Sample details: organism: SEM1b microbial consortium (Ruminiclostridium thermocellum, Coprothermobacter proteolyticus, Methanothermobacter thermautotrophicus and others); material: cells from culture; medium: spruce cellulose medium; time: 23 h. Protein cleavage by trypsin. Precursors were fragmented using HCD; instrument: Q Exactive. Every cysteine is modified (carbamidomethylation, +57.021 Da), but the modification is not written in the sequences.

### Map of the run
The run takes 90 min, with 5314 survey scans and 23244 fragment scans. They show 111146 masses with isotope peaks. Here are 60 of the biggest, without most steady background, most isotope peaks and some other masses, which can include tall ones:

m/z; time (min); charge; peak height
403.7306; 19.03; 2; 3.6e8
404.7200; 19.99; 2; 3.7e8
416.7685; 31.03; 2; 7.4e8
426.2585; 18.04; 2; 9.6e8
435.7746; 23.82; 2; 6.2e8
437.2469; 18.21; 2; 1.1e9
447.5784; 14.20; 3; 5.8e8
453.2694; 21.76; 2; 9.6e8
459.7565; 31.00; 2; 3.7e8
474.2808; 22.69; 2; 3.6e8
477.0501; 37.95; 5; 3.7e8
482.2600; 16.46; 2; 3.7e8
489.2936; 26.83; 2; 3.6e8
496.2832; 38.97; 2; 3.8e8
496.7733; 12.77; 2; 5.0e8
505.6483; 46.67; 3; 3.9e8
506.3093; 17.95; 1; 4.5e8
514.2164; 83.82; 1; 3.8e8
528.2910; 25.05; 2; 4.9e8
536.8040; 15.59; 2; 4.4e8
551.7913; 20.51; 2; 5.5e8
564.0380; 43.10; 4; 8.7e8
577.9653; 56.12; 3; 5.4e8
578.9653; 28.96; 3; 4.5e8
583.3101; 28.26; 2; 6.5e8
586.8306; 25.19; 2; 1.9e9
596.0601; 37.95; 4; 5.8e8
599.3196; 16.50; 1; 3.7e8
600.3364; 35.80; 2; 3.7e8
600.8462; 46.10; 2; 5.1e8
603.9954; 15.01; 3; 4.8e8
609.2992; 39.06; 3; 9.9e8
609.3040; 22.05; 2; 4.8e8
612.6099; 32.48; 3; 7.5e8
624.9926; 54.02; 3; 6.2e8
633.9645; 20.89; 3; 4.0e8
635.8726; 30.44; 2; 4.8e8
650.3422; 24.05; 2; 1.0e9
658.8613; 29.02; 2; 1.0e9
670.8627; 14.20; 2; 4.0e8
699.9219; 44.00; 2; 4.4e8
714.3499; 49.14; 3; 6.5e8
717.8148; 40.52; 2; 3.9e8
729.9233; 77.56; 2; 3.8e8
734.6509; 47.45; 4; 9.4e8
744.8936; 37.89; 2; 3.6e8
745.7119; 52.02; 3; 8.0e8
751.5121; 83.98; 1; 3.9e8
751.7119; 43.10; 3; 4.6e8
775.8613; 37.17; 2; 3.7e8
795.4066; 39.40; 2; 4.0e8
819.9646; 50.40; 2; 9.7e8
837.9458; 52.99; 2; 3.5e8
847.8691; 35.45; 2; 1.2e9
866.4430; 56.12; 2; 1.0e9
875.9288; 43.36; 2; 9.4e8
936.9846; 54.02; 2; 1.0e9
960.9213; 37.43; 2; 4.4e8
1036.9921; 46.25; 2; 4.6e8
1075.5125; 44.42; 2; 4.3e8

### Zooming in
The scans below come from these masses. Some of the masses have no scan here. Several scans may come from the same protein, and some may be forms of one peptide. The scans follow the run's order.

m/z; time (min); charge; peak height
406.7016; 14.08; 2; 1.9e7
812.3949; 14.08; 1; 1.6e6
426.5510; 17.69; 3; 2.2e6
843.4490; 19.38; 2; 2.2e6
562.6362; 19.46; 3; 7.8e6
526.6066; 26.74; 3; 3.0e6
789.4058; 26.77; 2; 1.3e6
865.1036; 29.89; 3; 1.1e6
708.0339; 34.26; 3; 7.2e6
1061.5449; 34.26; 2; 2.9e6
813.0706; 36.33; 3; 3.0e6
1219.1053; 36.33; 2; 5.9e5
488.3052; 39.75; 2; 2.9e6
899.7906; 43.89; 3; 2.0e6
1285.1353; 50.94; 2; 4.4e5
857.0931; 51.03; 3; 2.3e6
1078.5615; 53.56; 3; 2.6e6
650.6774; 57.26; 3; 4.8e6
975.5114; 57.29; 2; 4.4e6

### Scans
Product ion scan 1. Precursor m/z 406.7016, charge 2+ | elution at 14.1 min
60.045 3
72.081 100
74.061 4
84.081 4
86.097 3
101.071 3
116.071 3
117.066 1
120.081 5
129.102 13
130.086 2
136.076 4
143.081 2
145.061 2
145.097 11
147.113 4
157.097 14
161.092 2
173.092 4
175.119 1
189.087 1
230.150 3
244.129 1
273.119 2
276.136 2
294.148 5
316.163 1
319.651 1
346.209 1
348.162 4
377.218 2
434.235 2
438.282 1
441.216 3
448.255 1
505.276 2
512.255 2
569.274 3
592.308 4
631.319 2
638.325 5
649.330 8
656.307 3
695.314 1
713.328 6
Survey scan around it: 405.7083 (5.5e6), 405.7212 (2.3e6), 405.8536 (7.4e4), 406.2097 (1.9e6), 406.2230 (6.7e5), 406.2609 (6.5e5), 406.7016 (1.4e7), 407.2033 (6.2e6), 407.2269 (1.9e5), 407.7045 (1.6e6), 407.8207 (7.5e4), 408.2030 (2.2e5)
Annotated peaks:
- 147.113: y1
- 294.148: y2
- 441.216: y3
- 512.255: y4
- 569.274: y5
- 656.307: y6
- 713.328: y7
- 157.097: b2
- 244.129: b3
- 130.086: y1-NH3
- 230.150: y2-CH4SO
- 276.136: y2-H2O
- 377.218: y3-CH4SO
- 448.255: y4-CH4SO
- 505.276: y5-CH4SO
- 592.308: y6-CH4SO
- 319.651: y6-H2O 2+
- 649.330: y7-CH4SO
- 695.314: y7-H2O
- 348.162: y7-H2O 2+
- 129.102: a2
- 117.066: GS-CO internal
- 145.061: GS internal
- 273.119: GSGA internal
- 60.045: imm S
- 72.081: imm V
- 84.081: imm K-NH3
- 120.081: imm F
ID: VGSGAFM(ox)K
Confidence: very high
Protein: Pyrimidine-nucleoside phosphorylase (Cthe_0678, A3DD84, Acetivibrio thermocellus)

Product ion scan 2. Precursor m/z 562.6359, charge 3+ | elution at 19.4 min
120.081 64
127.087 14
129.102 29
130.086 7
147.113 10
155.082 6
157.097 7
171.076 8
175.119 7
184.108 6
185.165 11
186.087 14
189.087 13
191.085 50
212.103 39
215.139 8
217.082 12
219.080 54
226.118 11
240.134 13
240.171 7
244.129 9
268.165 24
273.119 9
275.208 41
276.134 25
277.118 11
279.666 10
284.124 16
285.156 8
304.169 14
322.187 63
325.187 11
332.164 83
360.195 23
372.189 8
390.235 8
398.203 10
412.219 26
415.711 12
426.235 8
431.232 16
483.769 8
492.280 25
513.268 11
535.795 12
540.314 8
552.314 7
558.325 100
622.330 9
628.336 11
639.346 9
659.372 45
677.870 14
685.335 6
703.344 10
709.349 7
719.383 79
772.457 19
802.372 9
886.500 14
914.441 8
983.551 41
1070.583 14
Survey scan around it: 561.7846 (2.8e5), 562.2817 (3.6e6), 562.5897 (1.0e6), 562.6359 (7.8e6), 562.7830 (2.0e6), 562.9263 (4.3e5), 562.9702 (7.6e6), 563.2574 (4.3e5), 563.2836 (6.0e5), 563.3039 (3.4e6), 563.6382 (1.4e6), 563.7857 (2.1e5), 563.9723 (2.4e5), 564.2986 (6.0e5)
Annotated peaks:
- 147.113: y1
- 275.208: y2
- 390.235: y3
- 558.325: y5
- 279.666: y5 2+
- 659.372: y6
- 772.457: y7
- 886.500: y8
- 983.551: y9
- 492.280: y9 2+
- 1070.583: y10
- 535.795: y10 2+
- 628.336: y12 2+
- 677.870: y13 2+
- 219.080: b2
- 332.164: b3
- 431.232: b4
- 703.344: b7
- 914.441: b9
- 129.102: y1-H2O
- 130.086: y1-NH3
- 540.314: y5-H2O
- 483.769: y9-NH3 2+
- 155.082: b2-CH4SO
- 268.165: b3-CH4SO
- 552.314: b6-CH4SO
- 639.346: b7-CH4SO
- 685.335: b7-H2O
- 191.085: a2
- 304.169: a3
- 157.097: VG internal
- 184.108: PN-CO internal
- 186.087: GQ internal
- 212.103: PN internal
- 215.139: LT internal
- 244.129: DK internal
- 273.119: GQS internal
- 284.124: PAD internal
- 285.156: VGQ internal
- 325.187: PNL internal
- 372.189: VGQS internal
- 412.219: SPNL internal
- 426.235: PNLT internal
ID: M(ox)AIVGQSPNLTPADKK
Confidence: very high
Protein: Pyrimidine-nucleoside phosphorylase (Cthe_0678, A3DD84, Acetivibrio thermocellus)
Likely interfering peptide: AGFEPGKDFR (2+), giving y1 175.119, b3 276.134, y2 322.187, y5 622.330, y6 719.383, b8 802.372

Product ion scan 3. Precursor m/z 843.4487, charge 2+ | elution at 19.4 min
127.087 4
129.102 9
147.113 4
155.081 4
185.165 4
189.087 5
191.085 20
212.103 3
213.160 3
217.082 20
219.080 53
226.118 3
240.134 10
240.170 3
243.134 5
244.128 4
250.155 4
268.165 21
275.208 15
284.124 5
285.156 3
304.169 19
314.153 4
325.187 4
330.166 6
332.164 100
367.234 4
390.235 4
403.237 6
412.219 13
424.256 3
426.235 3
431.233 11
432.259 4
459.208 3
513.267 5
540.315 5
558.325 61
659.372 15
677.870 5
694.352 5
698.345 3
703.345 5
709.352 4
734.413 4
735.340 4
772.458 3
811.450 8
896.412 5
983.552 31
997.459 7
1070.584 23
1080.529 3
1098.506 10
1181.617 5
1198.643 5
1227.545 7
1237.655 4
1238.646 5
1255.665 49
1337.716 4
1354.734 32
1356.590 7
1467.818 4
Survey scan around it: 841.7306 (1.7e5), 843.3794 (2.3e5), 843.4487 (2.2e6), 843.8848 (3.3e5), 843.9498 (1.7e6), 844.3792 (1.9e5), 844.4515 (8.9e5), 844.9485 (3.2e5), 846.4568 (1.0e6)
Same neutral mass as scan 2, at another charge and at about the same time. The peaks in common include scan 2's y2, y3, y5, y6, y7, y9, y10 and y13 2+.
Annotated peaks:
- 147.113: y1
- 275.208: y2
- 390.235: y3
- 558.325: y5
- 659.372: y6
- 772.458: y7
- 983.552: y9
- 1070.584: y10
- 1198.643: y11
- 1255.665: y12
- 1354.734: y13
- 677.870: y13 2+
- 1467.818: y14
- 734.413: y14 2+
- 219.080: b2
- 332.164: b3
- 431.233: b4
- 703.345: b7
- 129.102: y1-H2O
- 540.315: y5-H2O
- 1181.617: y11-NH3
- 1237.655: y12-H2O
- 1238.646: y12-NH3
- 1337.716: y13-NH3
- 155.081: b2-CH4SO
- 268.165: b3-CH4SO
- 314.153: b3-H2O
- 367.234: b4-CH4SO
- 424.256: b5-CH4SO
- 191.085: a2
- 304.169: a3
- 403.237: a4
- 811.450: prec-CH4SO 2+
- 185.165: IV-CO internal
- 212.103: PN internal
- 213.160: IV internal
- 244.128: DK internal
- 284.124: PAD internal
- 285.156: VGQ internal
- 325.187: PNL internal
- 412.219: SPNL internal
- 426.235: PNLT internal
ID: M(ox)AIVGQSPNLTPADKK
Confidence: very high
Protein: Pyrimidine-nucleoside phosphorylase (Cthe_0678, A3DD84, Acetivibrio thermocellus)

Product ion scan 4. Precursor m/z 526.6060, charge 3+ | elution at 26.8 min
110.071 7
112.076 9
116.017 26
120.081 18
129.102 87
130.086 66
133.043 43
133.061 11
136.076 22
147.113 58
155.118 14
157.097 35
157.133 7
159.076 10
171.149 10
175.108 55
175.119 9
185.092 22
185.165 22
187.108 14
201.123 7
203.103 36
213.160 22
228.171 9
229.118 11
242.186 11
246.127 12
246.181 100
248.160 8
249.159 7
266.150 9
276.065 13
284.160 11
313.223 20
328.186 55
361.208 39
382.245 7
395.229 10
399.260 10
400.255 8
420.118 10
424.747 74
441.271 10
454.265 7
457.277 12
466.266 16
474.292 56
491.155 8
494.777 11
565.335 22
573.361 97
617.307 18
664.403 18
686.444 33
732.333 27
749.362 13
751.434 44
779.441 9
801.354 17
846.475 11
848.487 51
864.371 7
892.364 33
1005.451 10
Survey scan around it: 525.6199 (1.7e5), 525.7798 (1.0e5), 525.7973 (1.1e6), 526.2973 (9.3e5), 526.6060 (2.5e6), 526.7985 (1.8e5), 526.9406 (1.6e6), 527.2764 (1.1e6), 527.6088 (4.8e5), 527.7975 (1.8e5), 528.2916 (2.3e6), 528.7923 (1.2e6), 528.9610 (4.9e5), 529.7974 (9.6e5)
Annotated peaks:
- 147.113: y1
- 246.181: y2
- 361.208: y3
- 474.292: y4
- 573.361: y5
- 686.444: y6
- 846.475: y7
- 242.186: b2
- 313.223: b3
- 400.255: b4
- 457.277: b5
- 617.307: b6
- 732.333: b7
- 892.364: b8
- 1005.451: b9
- 129.102: y1-H2O
- 130.086: y1-NH3
- 228.171: y2-H2O
- 382.245: b4-H2O
- 864.371: a8
- 328.186: VLD internal
- 420.118: SGCD internal
- 441.271: IVLD internal
- 133.043: imm C(cam)
ID: KIASGCDCIVLDVK
Confidence: very high
Protein: Pyrimidine-nucleoside phosphorylase (Cthe_0678, A3DD84, Acetivibrio thermocellus)

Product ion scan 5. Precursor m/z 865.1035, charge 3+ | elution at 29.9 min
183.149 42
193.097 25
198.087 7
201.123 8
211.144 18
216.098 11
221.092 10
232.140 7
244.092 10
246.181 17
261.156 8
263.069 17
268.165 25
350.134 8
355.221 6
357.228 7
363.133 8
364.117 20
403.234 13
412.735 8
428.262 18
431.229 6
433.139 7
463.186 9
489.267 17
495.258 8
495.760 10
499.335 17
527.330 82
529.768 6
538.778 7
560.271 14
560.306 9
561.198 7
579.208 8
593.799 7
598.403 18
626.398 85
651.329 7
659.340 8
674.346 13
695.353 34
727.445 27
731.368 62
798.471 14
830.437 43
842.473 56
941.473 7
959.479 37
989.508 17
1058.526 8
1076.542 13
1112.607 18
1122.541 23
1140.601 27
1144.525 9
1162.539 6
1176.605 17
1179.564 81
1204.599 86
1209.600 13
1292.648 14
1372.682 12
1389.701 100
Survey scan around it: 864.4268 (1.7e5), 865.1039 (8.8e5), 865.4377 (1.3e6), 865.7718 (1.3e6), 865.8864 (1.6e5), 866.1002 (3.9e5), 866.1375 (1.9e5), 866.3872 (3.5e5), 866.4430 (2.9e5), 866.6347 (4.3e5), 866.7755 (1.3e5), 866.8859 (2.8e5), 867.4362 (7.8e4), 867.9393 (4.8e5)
Annotated peaks:
- 246.181: y2
- 489.267: y4
- 560.306: y5
- 674.346: y6
- 731.368: y7
- 830.437: y8
- 959.479: y9
- 1122.541: y10
- 1179.564: y11
- 1292.648: y12
- 1389.701: y13
- 695.353: y13 2+
- 357.228: b3
- 428.262: b4
- 527.330: b5
- 626.398: b6
- 727.445: b7
- 842.473: b8
- 989.508: b9
- 495.258: b9 2+
- 1076.542: b10
- 538.778: b10 2+
- 1204.599: b11
- 651.329: b12 2+
- 941.473: y9-H2O
- 1162.539: y11-NH3
- 1372.682: y13-NH3
- 355.221: b7-H2O 2+
- 412.735: b8-H2O 2+
- 1058.526: b10-H2O
- 529.768: b10-H2O 2+
- 1140.601: b11-CH4SO
- 593.799: b11-H2O 2+
- 499.335: a5
- 598.403: a6
- 1176.605: a11
- 183.149: PL-CO internal
- 193.097: GY-CO internal
- 198.087: SQ-H2O internal
- 201.123: TV internal
- 211.144: PL internal
- 216.098: SQ internal
- 221.092: GY internal
- 244.092: NE internal
- 263.069: DM(ox) internal
- 268.165: PLG internal
- 350.134: GYE internal
- 363.133: M(ox)SQ internal
- 364.117: TDM(ox) internal
- 431.229: PLGY internal
- 463.186: VTDM(ox) internal
- 560.271: PLGYE internal
- 659.340: PLGYEV internal
- 495.760: b9 2+ isotope
ID: RTVAVVTDM(ox)SQPLGYEVGNANEVK
Confidence: very high
Protein: Pyrimidine-nucleoside phosphorylase (Cthe_0678, A3DD84, Acetivibrio thermocellus)

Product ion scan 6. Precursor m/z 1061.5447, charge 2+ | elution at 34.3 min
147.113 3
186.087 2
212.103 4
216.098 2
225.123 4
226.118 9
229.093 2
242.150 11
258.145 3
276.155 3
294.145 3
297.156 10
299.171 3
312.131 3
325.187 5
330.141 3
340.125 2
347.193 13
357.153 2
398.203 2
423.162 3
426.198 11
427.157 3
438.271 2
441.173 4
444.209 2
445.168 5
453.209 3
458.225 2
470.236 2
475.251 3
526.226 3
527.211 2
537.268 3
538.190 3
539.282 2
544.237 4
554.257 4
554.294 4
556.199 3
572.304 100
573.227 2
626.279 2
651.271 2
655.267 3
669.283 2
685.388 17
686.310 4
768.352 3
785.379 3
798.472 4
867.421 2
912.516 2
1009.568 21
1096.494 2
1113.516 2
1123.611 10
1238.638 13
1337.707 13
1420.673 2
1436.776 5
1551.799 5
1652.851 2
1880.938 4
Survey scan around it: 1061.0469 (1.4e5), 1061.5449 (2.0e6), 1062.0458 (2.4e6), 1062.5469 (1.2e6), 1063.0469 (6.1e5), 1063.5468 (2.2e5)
Annotated peaks:
- 147.113: y1
- 276.155: y2
- 347.193: y3
- 475.251: y4
- 572.304: y5
- 685.388: y6
- 798.472: y7
- 912.516: y8
- 1009.568: y9
- 1123.611: y10
- 1238.638: y11
- 1337.707: y12
- 1436.776: y13
- 1551.799: y14
- 1652.851: y15
- 1880.938: y18
- 242.150: b2
- 299.171: b3
- 470.236: b5
- 686.310: b7
- 785.379: b8
- 1113.516: b11
- 258.145: y2-H2O
- 458.225: y4-NH3
- 554.294: y5-H2O
- 225.123: b2-NH3
- 453.209: b5-NH3
- 554.257: b6-NH3
- 669.283: b7-NH3
- 768.352: b8-NH3
- 867.421: b9-NH3
- 1096.494: b11-NH3
- 1420.673: b14-NH3
- 186.087: QG internal
- 212.103: NP internal
- 216.098: NT internal
- 226.118: PQ internal
- 229.093: GGN internal
- 297.156: PQA internal
- 325.187: PNL internal
- 330.141: GGNT internal
- 357.153: QGGN internal
- 426.198: VDNP internal
- 438.271: PNLL internal
- 441.173: DNPN internal
ID: IQGGNTDVVDNPNLLPQAEK
Confidence: very high
Protein: Pyrimidine-nucleoside phosphorylase (Cthe_0678, A3DD84, Acetivibrio thermocellus)

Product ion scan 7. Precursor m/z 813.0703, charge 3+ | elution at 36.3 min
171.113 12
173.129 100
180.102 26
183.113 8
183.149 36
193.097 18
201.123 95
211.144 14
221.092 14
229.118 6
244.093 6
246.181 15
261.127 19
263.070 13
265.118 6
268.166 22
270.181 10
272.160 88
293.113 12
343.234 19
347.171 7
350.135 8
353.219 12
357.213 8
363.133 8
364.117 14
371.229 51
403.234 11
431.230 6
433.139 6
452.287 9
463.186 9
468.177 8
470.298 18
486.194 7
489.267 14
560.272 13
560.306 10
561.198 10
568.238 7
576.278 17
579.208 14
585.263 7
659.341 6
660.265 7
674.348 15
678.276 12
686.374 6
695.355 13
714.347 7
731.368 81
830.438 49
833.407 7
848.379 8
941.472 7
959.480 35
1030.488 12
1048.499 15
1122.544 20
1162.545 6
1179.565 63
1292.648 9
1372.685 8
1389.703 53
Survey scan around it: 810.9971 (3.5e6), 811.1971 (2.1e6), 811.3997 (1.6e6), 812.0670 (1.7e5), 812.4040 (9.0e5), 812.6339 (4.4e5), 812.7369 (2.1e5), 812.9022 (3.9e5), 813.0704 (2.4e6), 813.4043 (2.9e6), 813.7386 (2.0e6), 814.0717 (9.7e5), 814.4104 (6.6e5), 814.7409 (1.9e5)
Relative to scan 5, this peptide measures about 156.10 Da lighter. Recurring here: that scan's y7, y8, y9, y10, y11, y12, y13 and y13 2+. Moved by the same mass: scan 5's b3 to 201.123 (b2 here), b4 to 272.160 (b3 here), b5 to 371.229 (b4 here), b6 to 470.298 (b5 here), b8 to 686.374 (b7 here).
Annotated peaks:
- 246.181: y2
- 489.267: y4
- 560.306: y5
- 674.348: y6
- 731.368: y7
- 830.438: y8
- 959.480: y9
- 1122.544: y10
- 1179.565: y11
- 1292.648: y12
- 1389.703: y13
- 695.355: y13 2+
- 201.123: b2
- 272.160: b3
- 371.229: b4
- 470.298: b5
- 686.374: b7
- 833.407: b8
- 1048.499: b10
- 357.213: y3-H2O
- 714.347: y7-NH3
- 941.472: y9-H2O
- 1162.545: y11-NH3
- 1372.685: y13-NH3
- 183.113: b2-H2O
- 353.219: b4-H2O
- 452.287: b5-H2O
- 1030.488: b10-H2O
- 173.129: a2
- 343.234: a4
- 171.113: VA internal
- 183.149: PL-CO internal
- 193.097: GY-CO internal
- 211.144: PL internal
- 221.092: GY internal
- 229.118: EV internal
- 244.093: NE internal
- 263.070: DM(ox) internal
- 265.118: YE-CO internal
- 268.166: PLG internal
- 270.181: VAV internal
- 293.113: YE internal
- 350.135: GYE internal
- 363.133: M(ox)SQ internal
- 364.117: TDM(ox) internal
- 431.230: PLGY internal
- 463.186: VTDM(ox) internal
- 560.272: PLGYE internal
- 659.341: PLGYEV internal
ID: TVAVVTDM(ox)SQPLGYEVGNANEVK
Confidence: very high
Protein: Pyrimidine-nucleoside phosphorylase (Cthe_0678, A3DD84, Acetivibrio thermocellus)

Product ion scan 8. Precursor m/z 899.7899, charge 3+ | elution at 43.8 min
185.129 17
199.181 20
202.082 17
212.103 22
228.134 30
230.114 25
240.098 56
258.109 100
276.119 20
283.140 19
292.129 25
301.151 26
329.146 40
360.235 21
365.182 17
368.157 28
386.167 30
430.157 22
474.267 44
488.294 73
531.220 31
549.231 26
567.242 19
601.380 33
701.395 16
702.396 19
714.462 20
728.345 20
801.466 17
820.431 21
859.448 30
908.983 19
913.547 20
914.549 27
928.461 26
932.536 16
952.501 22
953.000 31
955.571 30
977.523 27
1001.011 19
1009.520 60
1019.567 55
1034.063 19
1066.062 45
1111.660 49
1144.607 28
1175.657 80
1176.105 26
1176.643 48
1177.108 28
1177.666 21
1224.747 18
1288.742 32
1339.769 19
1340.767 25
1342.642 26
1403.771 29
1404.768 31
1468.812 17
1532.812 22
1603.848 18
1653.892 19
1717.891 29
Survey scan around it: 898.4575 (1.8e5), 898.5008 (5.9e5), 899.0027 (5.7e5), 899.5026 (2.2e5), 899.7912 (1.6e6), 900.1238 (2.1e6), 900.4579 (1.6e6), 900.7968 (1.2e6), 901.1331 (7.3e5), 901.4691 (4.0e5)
Annotated peaks:
- 360.235: y3
- 488.294: y5
- 601.380: y6
- 714.462: y7
- 932.536: y9
- 1019.567: y10
- 1175.657: y12
- 1288.742: y13
- 1403.771: y14
- 1532.812: y15
- 1603.848: y16
- 1717.891: y17
- 859.448: y17 2+
- 908.983: y18 2+
- 952.501: y19 2+
- 1009.520: y20 2+
- 1066.062: y21 2+
- 1176.105: y23 2+
- 276.119: b3
- 567.242: b6
- 955.571: y10-CH4SO
- 1111.660: y12-CH4SO
- 1224.747: y13-CH4SO
- 1339.769: y14-CH4SO
- 1468.812: y15-CH4SO
- 1653.892: y17-CH4SO
- 977.523: y20-CH4SO 2+
- 1001.011: y20-NH3 2+
- 1034.063: y21-CH4SO 2+
- 258.109: b3-H2O
- 329.146: b4-H2O
- 386.167: b5-H2O
- 549.231: b6-H2O
- 202.082: NS internal
- 212.103: TAG-H2O internal
- 228.134: IN internal
- 230.114: TAG internal
- 283.140: NSV-H2O internal
- 292.129: AGY internal
- 301.151: NSV internal
- 430.157: NAED internal
- 953.000: y19 2+ isotope
- 1340.767: y14-CH4SO isotope
- 1404.768: y14 isotope
ID: SSTAGYINSVNAEDIGVSAM(ox)LLGAGRK
Confidence: very high
Protein: Pyrimidine-nucleoside phosphorylase (Cthe_0678, A3DD84, Acetivibrio thermocellus)

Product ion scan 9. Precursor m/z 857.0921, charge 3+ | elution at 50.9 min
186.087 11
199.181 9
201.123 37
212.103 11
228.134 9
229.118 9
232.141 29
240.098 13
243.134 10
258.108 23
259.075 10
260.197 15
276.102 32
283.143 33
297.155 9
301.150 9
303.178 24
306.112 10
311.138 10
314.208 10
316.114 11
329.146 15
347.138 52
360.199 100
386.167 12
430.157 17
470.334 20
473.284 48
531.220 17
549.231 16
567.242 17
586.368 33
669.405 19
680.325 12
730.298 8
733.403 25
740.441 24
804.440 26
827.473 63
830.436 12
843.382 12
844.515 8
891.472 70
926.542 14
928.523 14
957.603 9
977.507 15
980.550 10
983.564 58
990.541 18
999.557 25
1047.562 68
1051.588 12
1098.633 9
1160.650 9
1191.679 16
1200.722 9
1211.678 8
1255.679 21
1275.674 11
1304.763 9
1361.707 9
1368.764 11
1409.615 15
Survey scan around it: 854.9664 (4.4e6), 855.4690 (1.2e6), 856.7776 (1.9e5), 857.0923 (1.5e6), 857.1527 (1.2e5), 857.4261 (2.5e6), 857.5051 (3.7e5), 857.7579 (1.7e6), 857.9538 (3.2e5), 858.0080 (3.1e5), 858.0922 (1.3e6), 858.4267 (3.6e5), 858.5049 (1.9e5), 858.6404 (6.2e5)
Compared with scan 8, this peptide measures about 128.09 Da lighter. Recurring here: that scan's b6. Moved by the same mass: scan 8's y3 to 232.141 (y2 here), y5 to 360.199 (y4 here), y6 to 473.284 (y5 here), y7 to 586.368 (y6 here), y9 to 804.440 (y8 here).
Annotated peaks:
- 232.141: y2
- 303.178: y3
- 360.199: y4
- 473.284: y5
- 586.368: y6
- 733.403: y7
- 804.440: y8
- 891.472: y9
- 990.541: y10
- 1047.562: y11
- 1160.650: y12
- 1275.674: y13
- 567.242: b6
- 680.325: b7
- 1409.615: b14
- 669.405: y7-CH4SO
- 740.441: y8-CH4SO
- 827.473: y9-CH4SO
- 926.542: y10-CH4SO
- 983.564: y11-CH4SO
- 1211.678: y13-CH4SO
- 258.108: b3-H2O
- 329.146: b4-H2O
- 386.167: b5-H2O
- 549.231: b6-H2O
- 186.087: NA internal
- 201.123: DI-CO internal
- 228.134: IN internal
- 229.118: DI internal
- 283.143: NSV-H2O internal
- 301.150: NSV internal
- 306.112: SAM(ox) internal
- 316.114: AED internal
- 430.157: NAED internal
ID: SSTAGYINSVNAEDIGVSAM(ox)LLGAGR
Confidence: very high
Protein: Pyrimidine-nucleoside phosphorylase (Cthe_0678, A3DD84, Acetivibrio thermocellus)

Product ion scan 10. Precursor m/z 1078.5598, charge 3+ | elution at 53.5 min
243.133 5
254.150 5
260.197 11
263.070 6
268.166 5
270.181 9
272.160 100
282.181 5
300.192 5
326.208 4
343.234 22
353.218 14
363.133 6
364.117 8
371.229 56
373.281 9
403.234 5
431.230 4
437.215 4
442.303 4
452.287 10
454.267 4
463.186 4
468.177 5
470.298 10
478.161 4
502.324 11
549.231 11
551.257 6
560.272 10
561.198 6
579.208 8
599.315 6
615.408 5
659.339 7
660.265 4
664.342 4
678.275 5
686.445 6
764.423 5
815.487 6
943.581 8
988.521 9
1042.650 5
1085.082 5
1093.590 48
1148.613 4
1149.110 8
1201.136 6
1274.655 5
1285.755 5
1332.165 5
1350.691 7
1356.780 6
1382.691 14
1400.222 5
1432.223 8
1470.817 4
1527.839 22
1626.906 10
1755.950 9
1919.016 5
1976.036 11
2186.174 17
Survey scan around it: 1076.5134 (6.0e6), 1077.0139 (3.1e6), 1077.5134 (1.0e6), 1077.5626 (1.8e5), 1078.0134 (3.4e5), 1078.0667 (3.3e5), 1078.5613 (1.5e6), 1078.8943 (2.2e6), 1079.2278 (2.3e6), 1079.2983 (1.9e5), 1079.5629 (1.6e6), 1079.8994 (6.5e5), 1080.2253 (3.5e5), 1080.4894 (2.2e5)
Relative to scan 7, this peptide measures about 796.47 Da heavier. Recurring here: scan 7's b3, b4 and b5. Moved by the same mass: scan 7's y2 to 1042.650 (y9 here), y5 to 1356.780 (y12 here), y6 to 1470.817 (y13 here), y7 to 1527.839 (y14 here), y8 to 1626.906 (y15 here).
Annotated peaks:
- 260.197: y2
- 373.281: y3
- 502.324: y4
- 615.408: y5
- 686.445: y6
- 815.487: y7
- 943.581: y8
- 1042.650: y9
- 1356.780: y12
- 1470.817: y13
- 1527.839: y14
- 764.423: y14 2+
- 1626.906: y15
- 1755.950: y16
- 1919.016: y17
- 1976.036: y18
- 988.521: y18 2+
- 2186.174: y20
- 1093.590: y20 2+
- 1201.136: y22 2+
- 1274.655: y23 2+
- 1332.165: y24 2+
- 1382.691: y25 2+
- 1432.223: y26 2+
- 272.160: b3
- 371.229: b4
- 470.298: b5
- 1085.082: y20-NH3 2+
- 1148.613: y21-H2O 2+
- 1149.110: y21-NH3 2+
- 1350.691: y25-CH4SO 2+
- 1400.222: y26-CH4SO 2+
- 254.150: b3-H2O
- 353.218: b4-H2O
- 452.287: b5-H2O
- 343.234: a4
- 442.303: a5
- 243.133: IE internal
- 263.070: DM(ox) internal
- 268.166: PLG internal
- 270.181: VAV internal
- 282.181: VVT-H2O internal
- 300.192: VVT internal
- 363.133: M(ox)SQ internal
- 364.117: TDM(ox) internal
- 431.230: PLGY internal
- 463.186: VTDM(ox) internal
- 478.161: DM(ox)SQ internal
- 560.272: PLGYE internal
- 659.339: PLGYEV internal
ID: TVAVVTDM(ox)SQPLGYEVGNANEVKEAIEILK
Confidence: very high
Protein: Pyrimidine-nucleoside phosphorylase (Cthe_0678, A3DD84, Acetivibrio thermocellus)

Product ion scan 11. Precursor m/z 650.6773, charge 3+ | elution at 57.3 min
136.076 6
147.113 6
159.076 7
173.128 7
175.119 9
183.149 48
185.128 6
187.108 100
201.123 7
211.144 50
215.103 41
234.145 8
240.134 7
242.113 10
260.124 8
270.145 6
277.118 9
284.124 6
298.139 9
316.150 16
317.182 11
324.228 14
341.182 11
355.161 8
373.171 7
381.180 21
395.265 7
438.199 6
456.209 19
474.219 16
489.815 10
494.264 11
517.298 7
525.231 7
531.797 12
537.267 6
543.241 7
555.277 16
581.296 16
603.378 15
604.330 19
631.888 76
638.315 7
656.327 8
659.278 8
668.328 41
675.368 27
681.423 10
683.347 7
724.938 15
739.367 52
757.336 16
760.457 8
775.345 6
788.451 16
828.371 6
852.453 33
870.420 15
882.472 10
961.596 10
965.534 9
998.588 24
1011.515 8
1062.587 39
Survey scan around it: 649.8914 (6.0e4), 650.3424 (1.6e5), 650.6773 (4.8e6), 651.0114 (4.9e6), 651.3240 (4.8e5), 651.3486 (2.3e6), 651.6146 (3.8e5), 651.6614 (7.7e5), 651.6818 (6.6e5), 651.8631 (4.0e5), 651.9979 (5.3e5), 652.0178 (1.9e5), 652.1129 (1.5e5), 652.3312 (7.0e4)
Annotated peaks:
- 147.113: y1
- 234.145: y2
- 381.180: y3
- 494.264: y4
- 581.296: y5
- 668.328: y6
- 739.367: y7
- 852.453: y8
- 965.534: y9
- 1062.587: y10
- 531.797: y10 2+
- 215.103: b2
- 316.150: b3
- 373.171: b4
- 474.219: b5
- 775.345: b8
- 317.182: y3-CH4SO
- 517.298: y5-CH4SO
- 604.330: y6-CH4SO
- 675.368: y7-CH4SO
- 788.451: y8-CH4SO
- 998.588: y10-CH4SO
- 298.139: b3-H2O
- 355.161: b4-H2O
- 456.209: b5-H2O
- 555.277: b6-H2O
- 757.336: b8-H2O
- 870.420: b9-H2O
- 187.108: a2
- 159.076: TG internal
- 173.128: VT-CO internal
- 183.149: IP-CO internal
- 185.128: IA internal
- 201.123: VT internal
- 211.144: IP internal
- 242.113: TGT-H2O internal
- 260.124: TGT internal
- 324.228: IPL internal
- 395.265: PLIA internal
ID: DVTGTVDSIPLIASSIM(ox)SK
Confidence: very high
Protein: Pyrimidine-nucleoside phosphorylase (Cthe_0678, A3DD84, Acetivibrio thermocellus)

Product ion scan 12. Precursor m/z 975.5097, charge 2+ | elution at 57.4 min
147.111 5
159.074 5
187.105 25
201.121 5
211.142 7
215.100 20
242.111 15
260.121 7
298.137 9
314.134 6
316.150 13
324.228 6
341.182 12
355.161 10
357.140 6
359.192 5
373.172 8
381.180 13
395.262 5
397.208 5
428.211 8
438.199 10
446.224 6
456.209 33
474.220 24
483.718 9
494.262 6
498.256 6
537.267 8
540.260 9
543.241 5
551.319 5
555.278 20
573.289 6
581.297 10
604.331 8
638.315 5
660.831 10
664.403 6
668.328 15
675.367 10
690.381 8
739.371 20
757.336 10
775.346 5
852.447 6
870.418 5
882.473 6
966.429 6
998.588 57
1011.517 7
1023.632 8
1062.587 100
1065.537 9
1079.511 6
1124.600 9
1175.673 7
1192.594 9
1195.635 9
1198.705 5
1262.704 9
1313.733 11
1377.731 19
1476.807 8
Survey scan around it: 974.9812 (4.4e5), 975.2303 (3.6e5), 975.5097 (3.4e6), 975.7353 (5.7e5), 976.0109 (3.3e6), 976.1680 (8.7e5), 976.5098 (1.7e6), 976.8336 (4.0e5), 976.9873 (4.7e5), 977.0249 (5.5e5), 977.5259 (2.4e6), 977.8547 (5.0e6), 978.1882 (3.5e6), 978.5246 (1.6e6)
Same neutral mass as scan 11, at another charge and at about the same time. The peaks in common include scan 11's y1, y3, y4, y5, y6, y7, y8 and y10.
Annotated peaks:
- 147.111: y1
- 381.180: y3
- 494.262: y4
- 581.297: y5
- 668.328: y6
- 739.371: y7
- 852.447: y8
- 1062.587: y10
- 1175.673: y11
- 1262.704: y12
- 1377.731: y13
- 1476.807: y14
- 215.100: b2
- 316.150: b3
- 373.172: b4
- 474.220: b5
- 573.289: b6
- 775.346: b8
- 604.331: y6-CH4SO
- 675.367: y7-CH4SO
- 998.588: y10-CH4SO
- 1198.705: y12-CH4SO
- 1313.733: y13-CH4SO
- 298.137: b3-H2O
- 355.161: b4-H2O
- 456.209: b5-H2O
- 555.278: b6-H2O
- 757.336: b8-H2O
- 870.418: b9-H2O
- 187.105: a2
- 446.224: a5
- 324.228: IPL internal
- 359.192: VTGT internal
ID: DVTGTVDSIPLIASSIM(ox)SK
Confidence: very high
Protein: Pyrimidine-nucleoside phosphorylase (Cthe_0678, A3DD84, Acetivibrio thermocellus)
Likely interfering peptide: TDNPTDLAIEGDGFFIVK (2+), giving y8 882.473, y9 1011.517, y10 1124.600, y11 1195.635

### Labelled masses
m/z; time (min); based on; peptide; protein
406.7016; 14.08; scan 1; VGSGAFM(ox)K; Pyrimidine-nucleoside phosphorylase (A3DD84)
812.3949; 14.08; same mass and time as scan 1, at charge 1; VGSGAFM(ox)K; Pyrimidine-nucleoside phosphorylase (A3DD84)
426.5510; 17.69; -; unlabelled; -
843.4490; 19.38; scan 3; M(ox)AIVGQSPNLTPADKK; Pyrimidine-nucleoside phosphorylase (A3DD84)
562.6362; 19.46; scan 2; M(ox)AIVGQSPNLTPADKK; Pyrimidine-nucleoside phosphorylase (A3DD84)
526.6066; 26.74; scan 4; KIASGCDCIVLDVK; Pyrimidine-nucleoside phosphorylase (A3DD84)
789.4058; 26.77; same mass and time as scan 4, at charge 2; KIASGCDCIVLDVK; Pyrimidine-nucleoside phosphorylase (A3DD84)
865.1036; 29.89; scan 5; RTVAVVTDM(ox)SQPLGYEVGNANEVK; Pyrimidine-nucleoside phosphorylase (A3DD84)
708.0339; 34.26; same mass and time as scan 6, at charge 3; IQGGNTDVVDNPNLLPQAEK; Pyrimidine-nucleoside phosphorylase (A3DD84)
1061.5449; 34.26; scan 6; IQGGNTDVVDNPNLLPQAEK; Pyrimidine-nucleoside phosphorylase (A3DD84)
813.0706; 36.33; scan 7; TVAVVTDM(ox)SQPLGYEVGNANEVK; Pyrimidine-nucleoside phosphorylase (A3DD84)
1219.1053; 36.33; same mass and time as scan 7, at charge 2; TVAVVTDM(ox)SQPLGYEVGNANEVK; Pyrimidine-nucleoside phosphorylase (A3DD84)
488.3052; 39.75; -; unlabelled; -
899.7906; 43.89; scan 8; SSTAGYINSVNAEDIGVSAM(ox)LLGAGRK; Pyrimidine-nucleoside phosphorylase (A3DD84)
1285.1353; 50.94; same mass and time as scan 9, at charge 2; SSTAGYINSVNAEDIGVSAM(ox)LLGAGR; Pyrimidine-nucleoside phosphorylase (A3DD84)
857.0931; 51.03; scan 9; SSTAGYINSVNAEDIGVSAM(ox)LLGAGR; Pyrimidine-nucleoside phosphorylase (A3DD84)
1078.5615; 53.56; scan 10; TVAVVTDM(ox)SQPLGYEVGNANEVKEAIEILK; Pyrimidine-nucleoside phosphorylase (A3DD84)
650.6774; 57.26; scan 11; DVTGTVDSIPLIASSIM(ox)SK; Pyrimidine-nucleoside phosphorylase (A3DD84)
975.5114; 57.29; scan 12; DVTGTVDSIPLIASSIM(ox)SK; Pyrimidine-nucleoside phosphorylase (A3DD84)

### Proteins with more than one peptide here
- Scans 1, 2, 3, 4, 5, 6, 7, 8, 9, 10, 11 and 12: 10 peptides of Pyrimidine-nucleoside phosphorylase (Cthe_0678, A3DD84, Acetivibrio thermocellus). These scans cover residues 148-163, 169-209, 231-261, 315-334 and 340-366 of its 433 residues.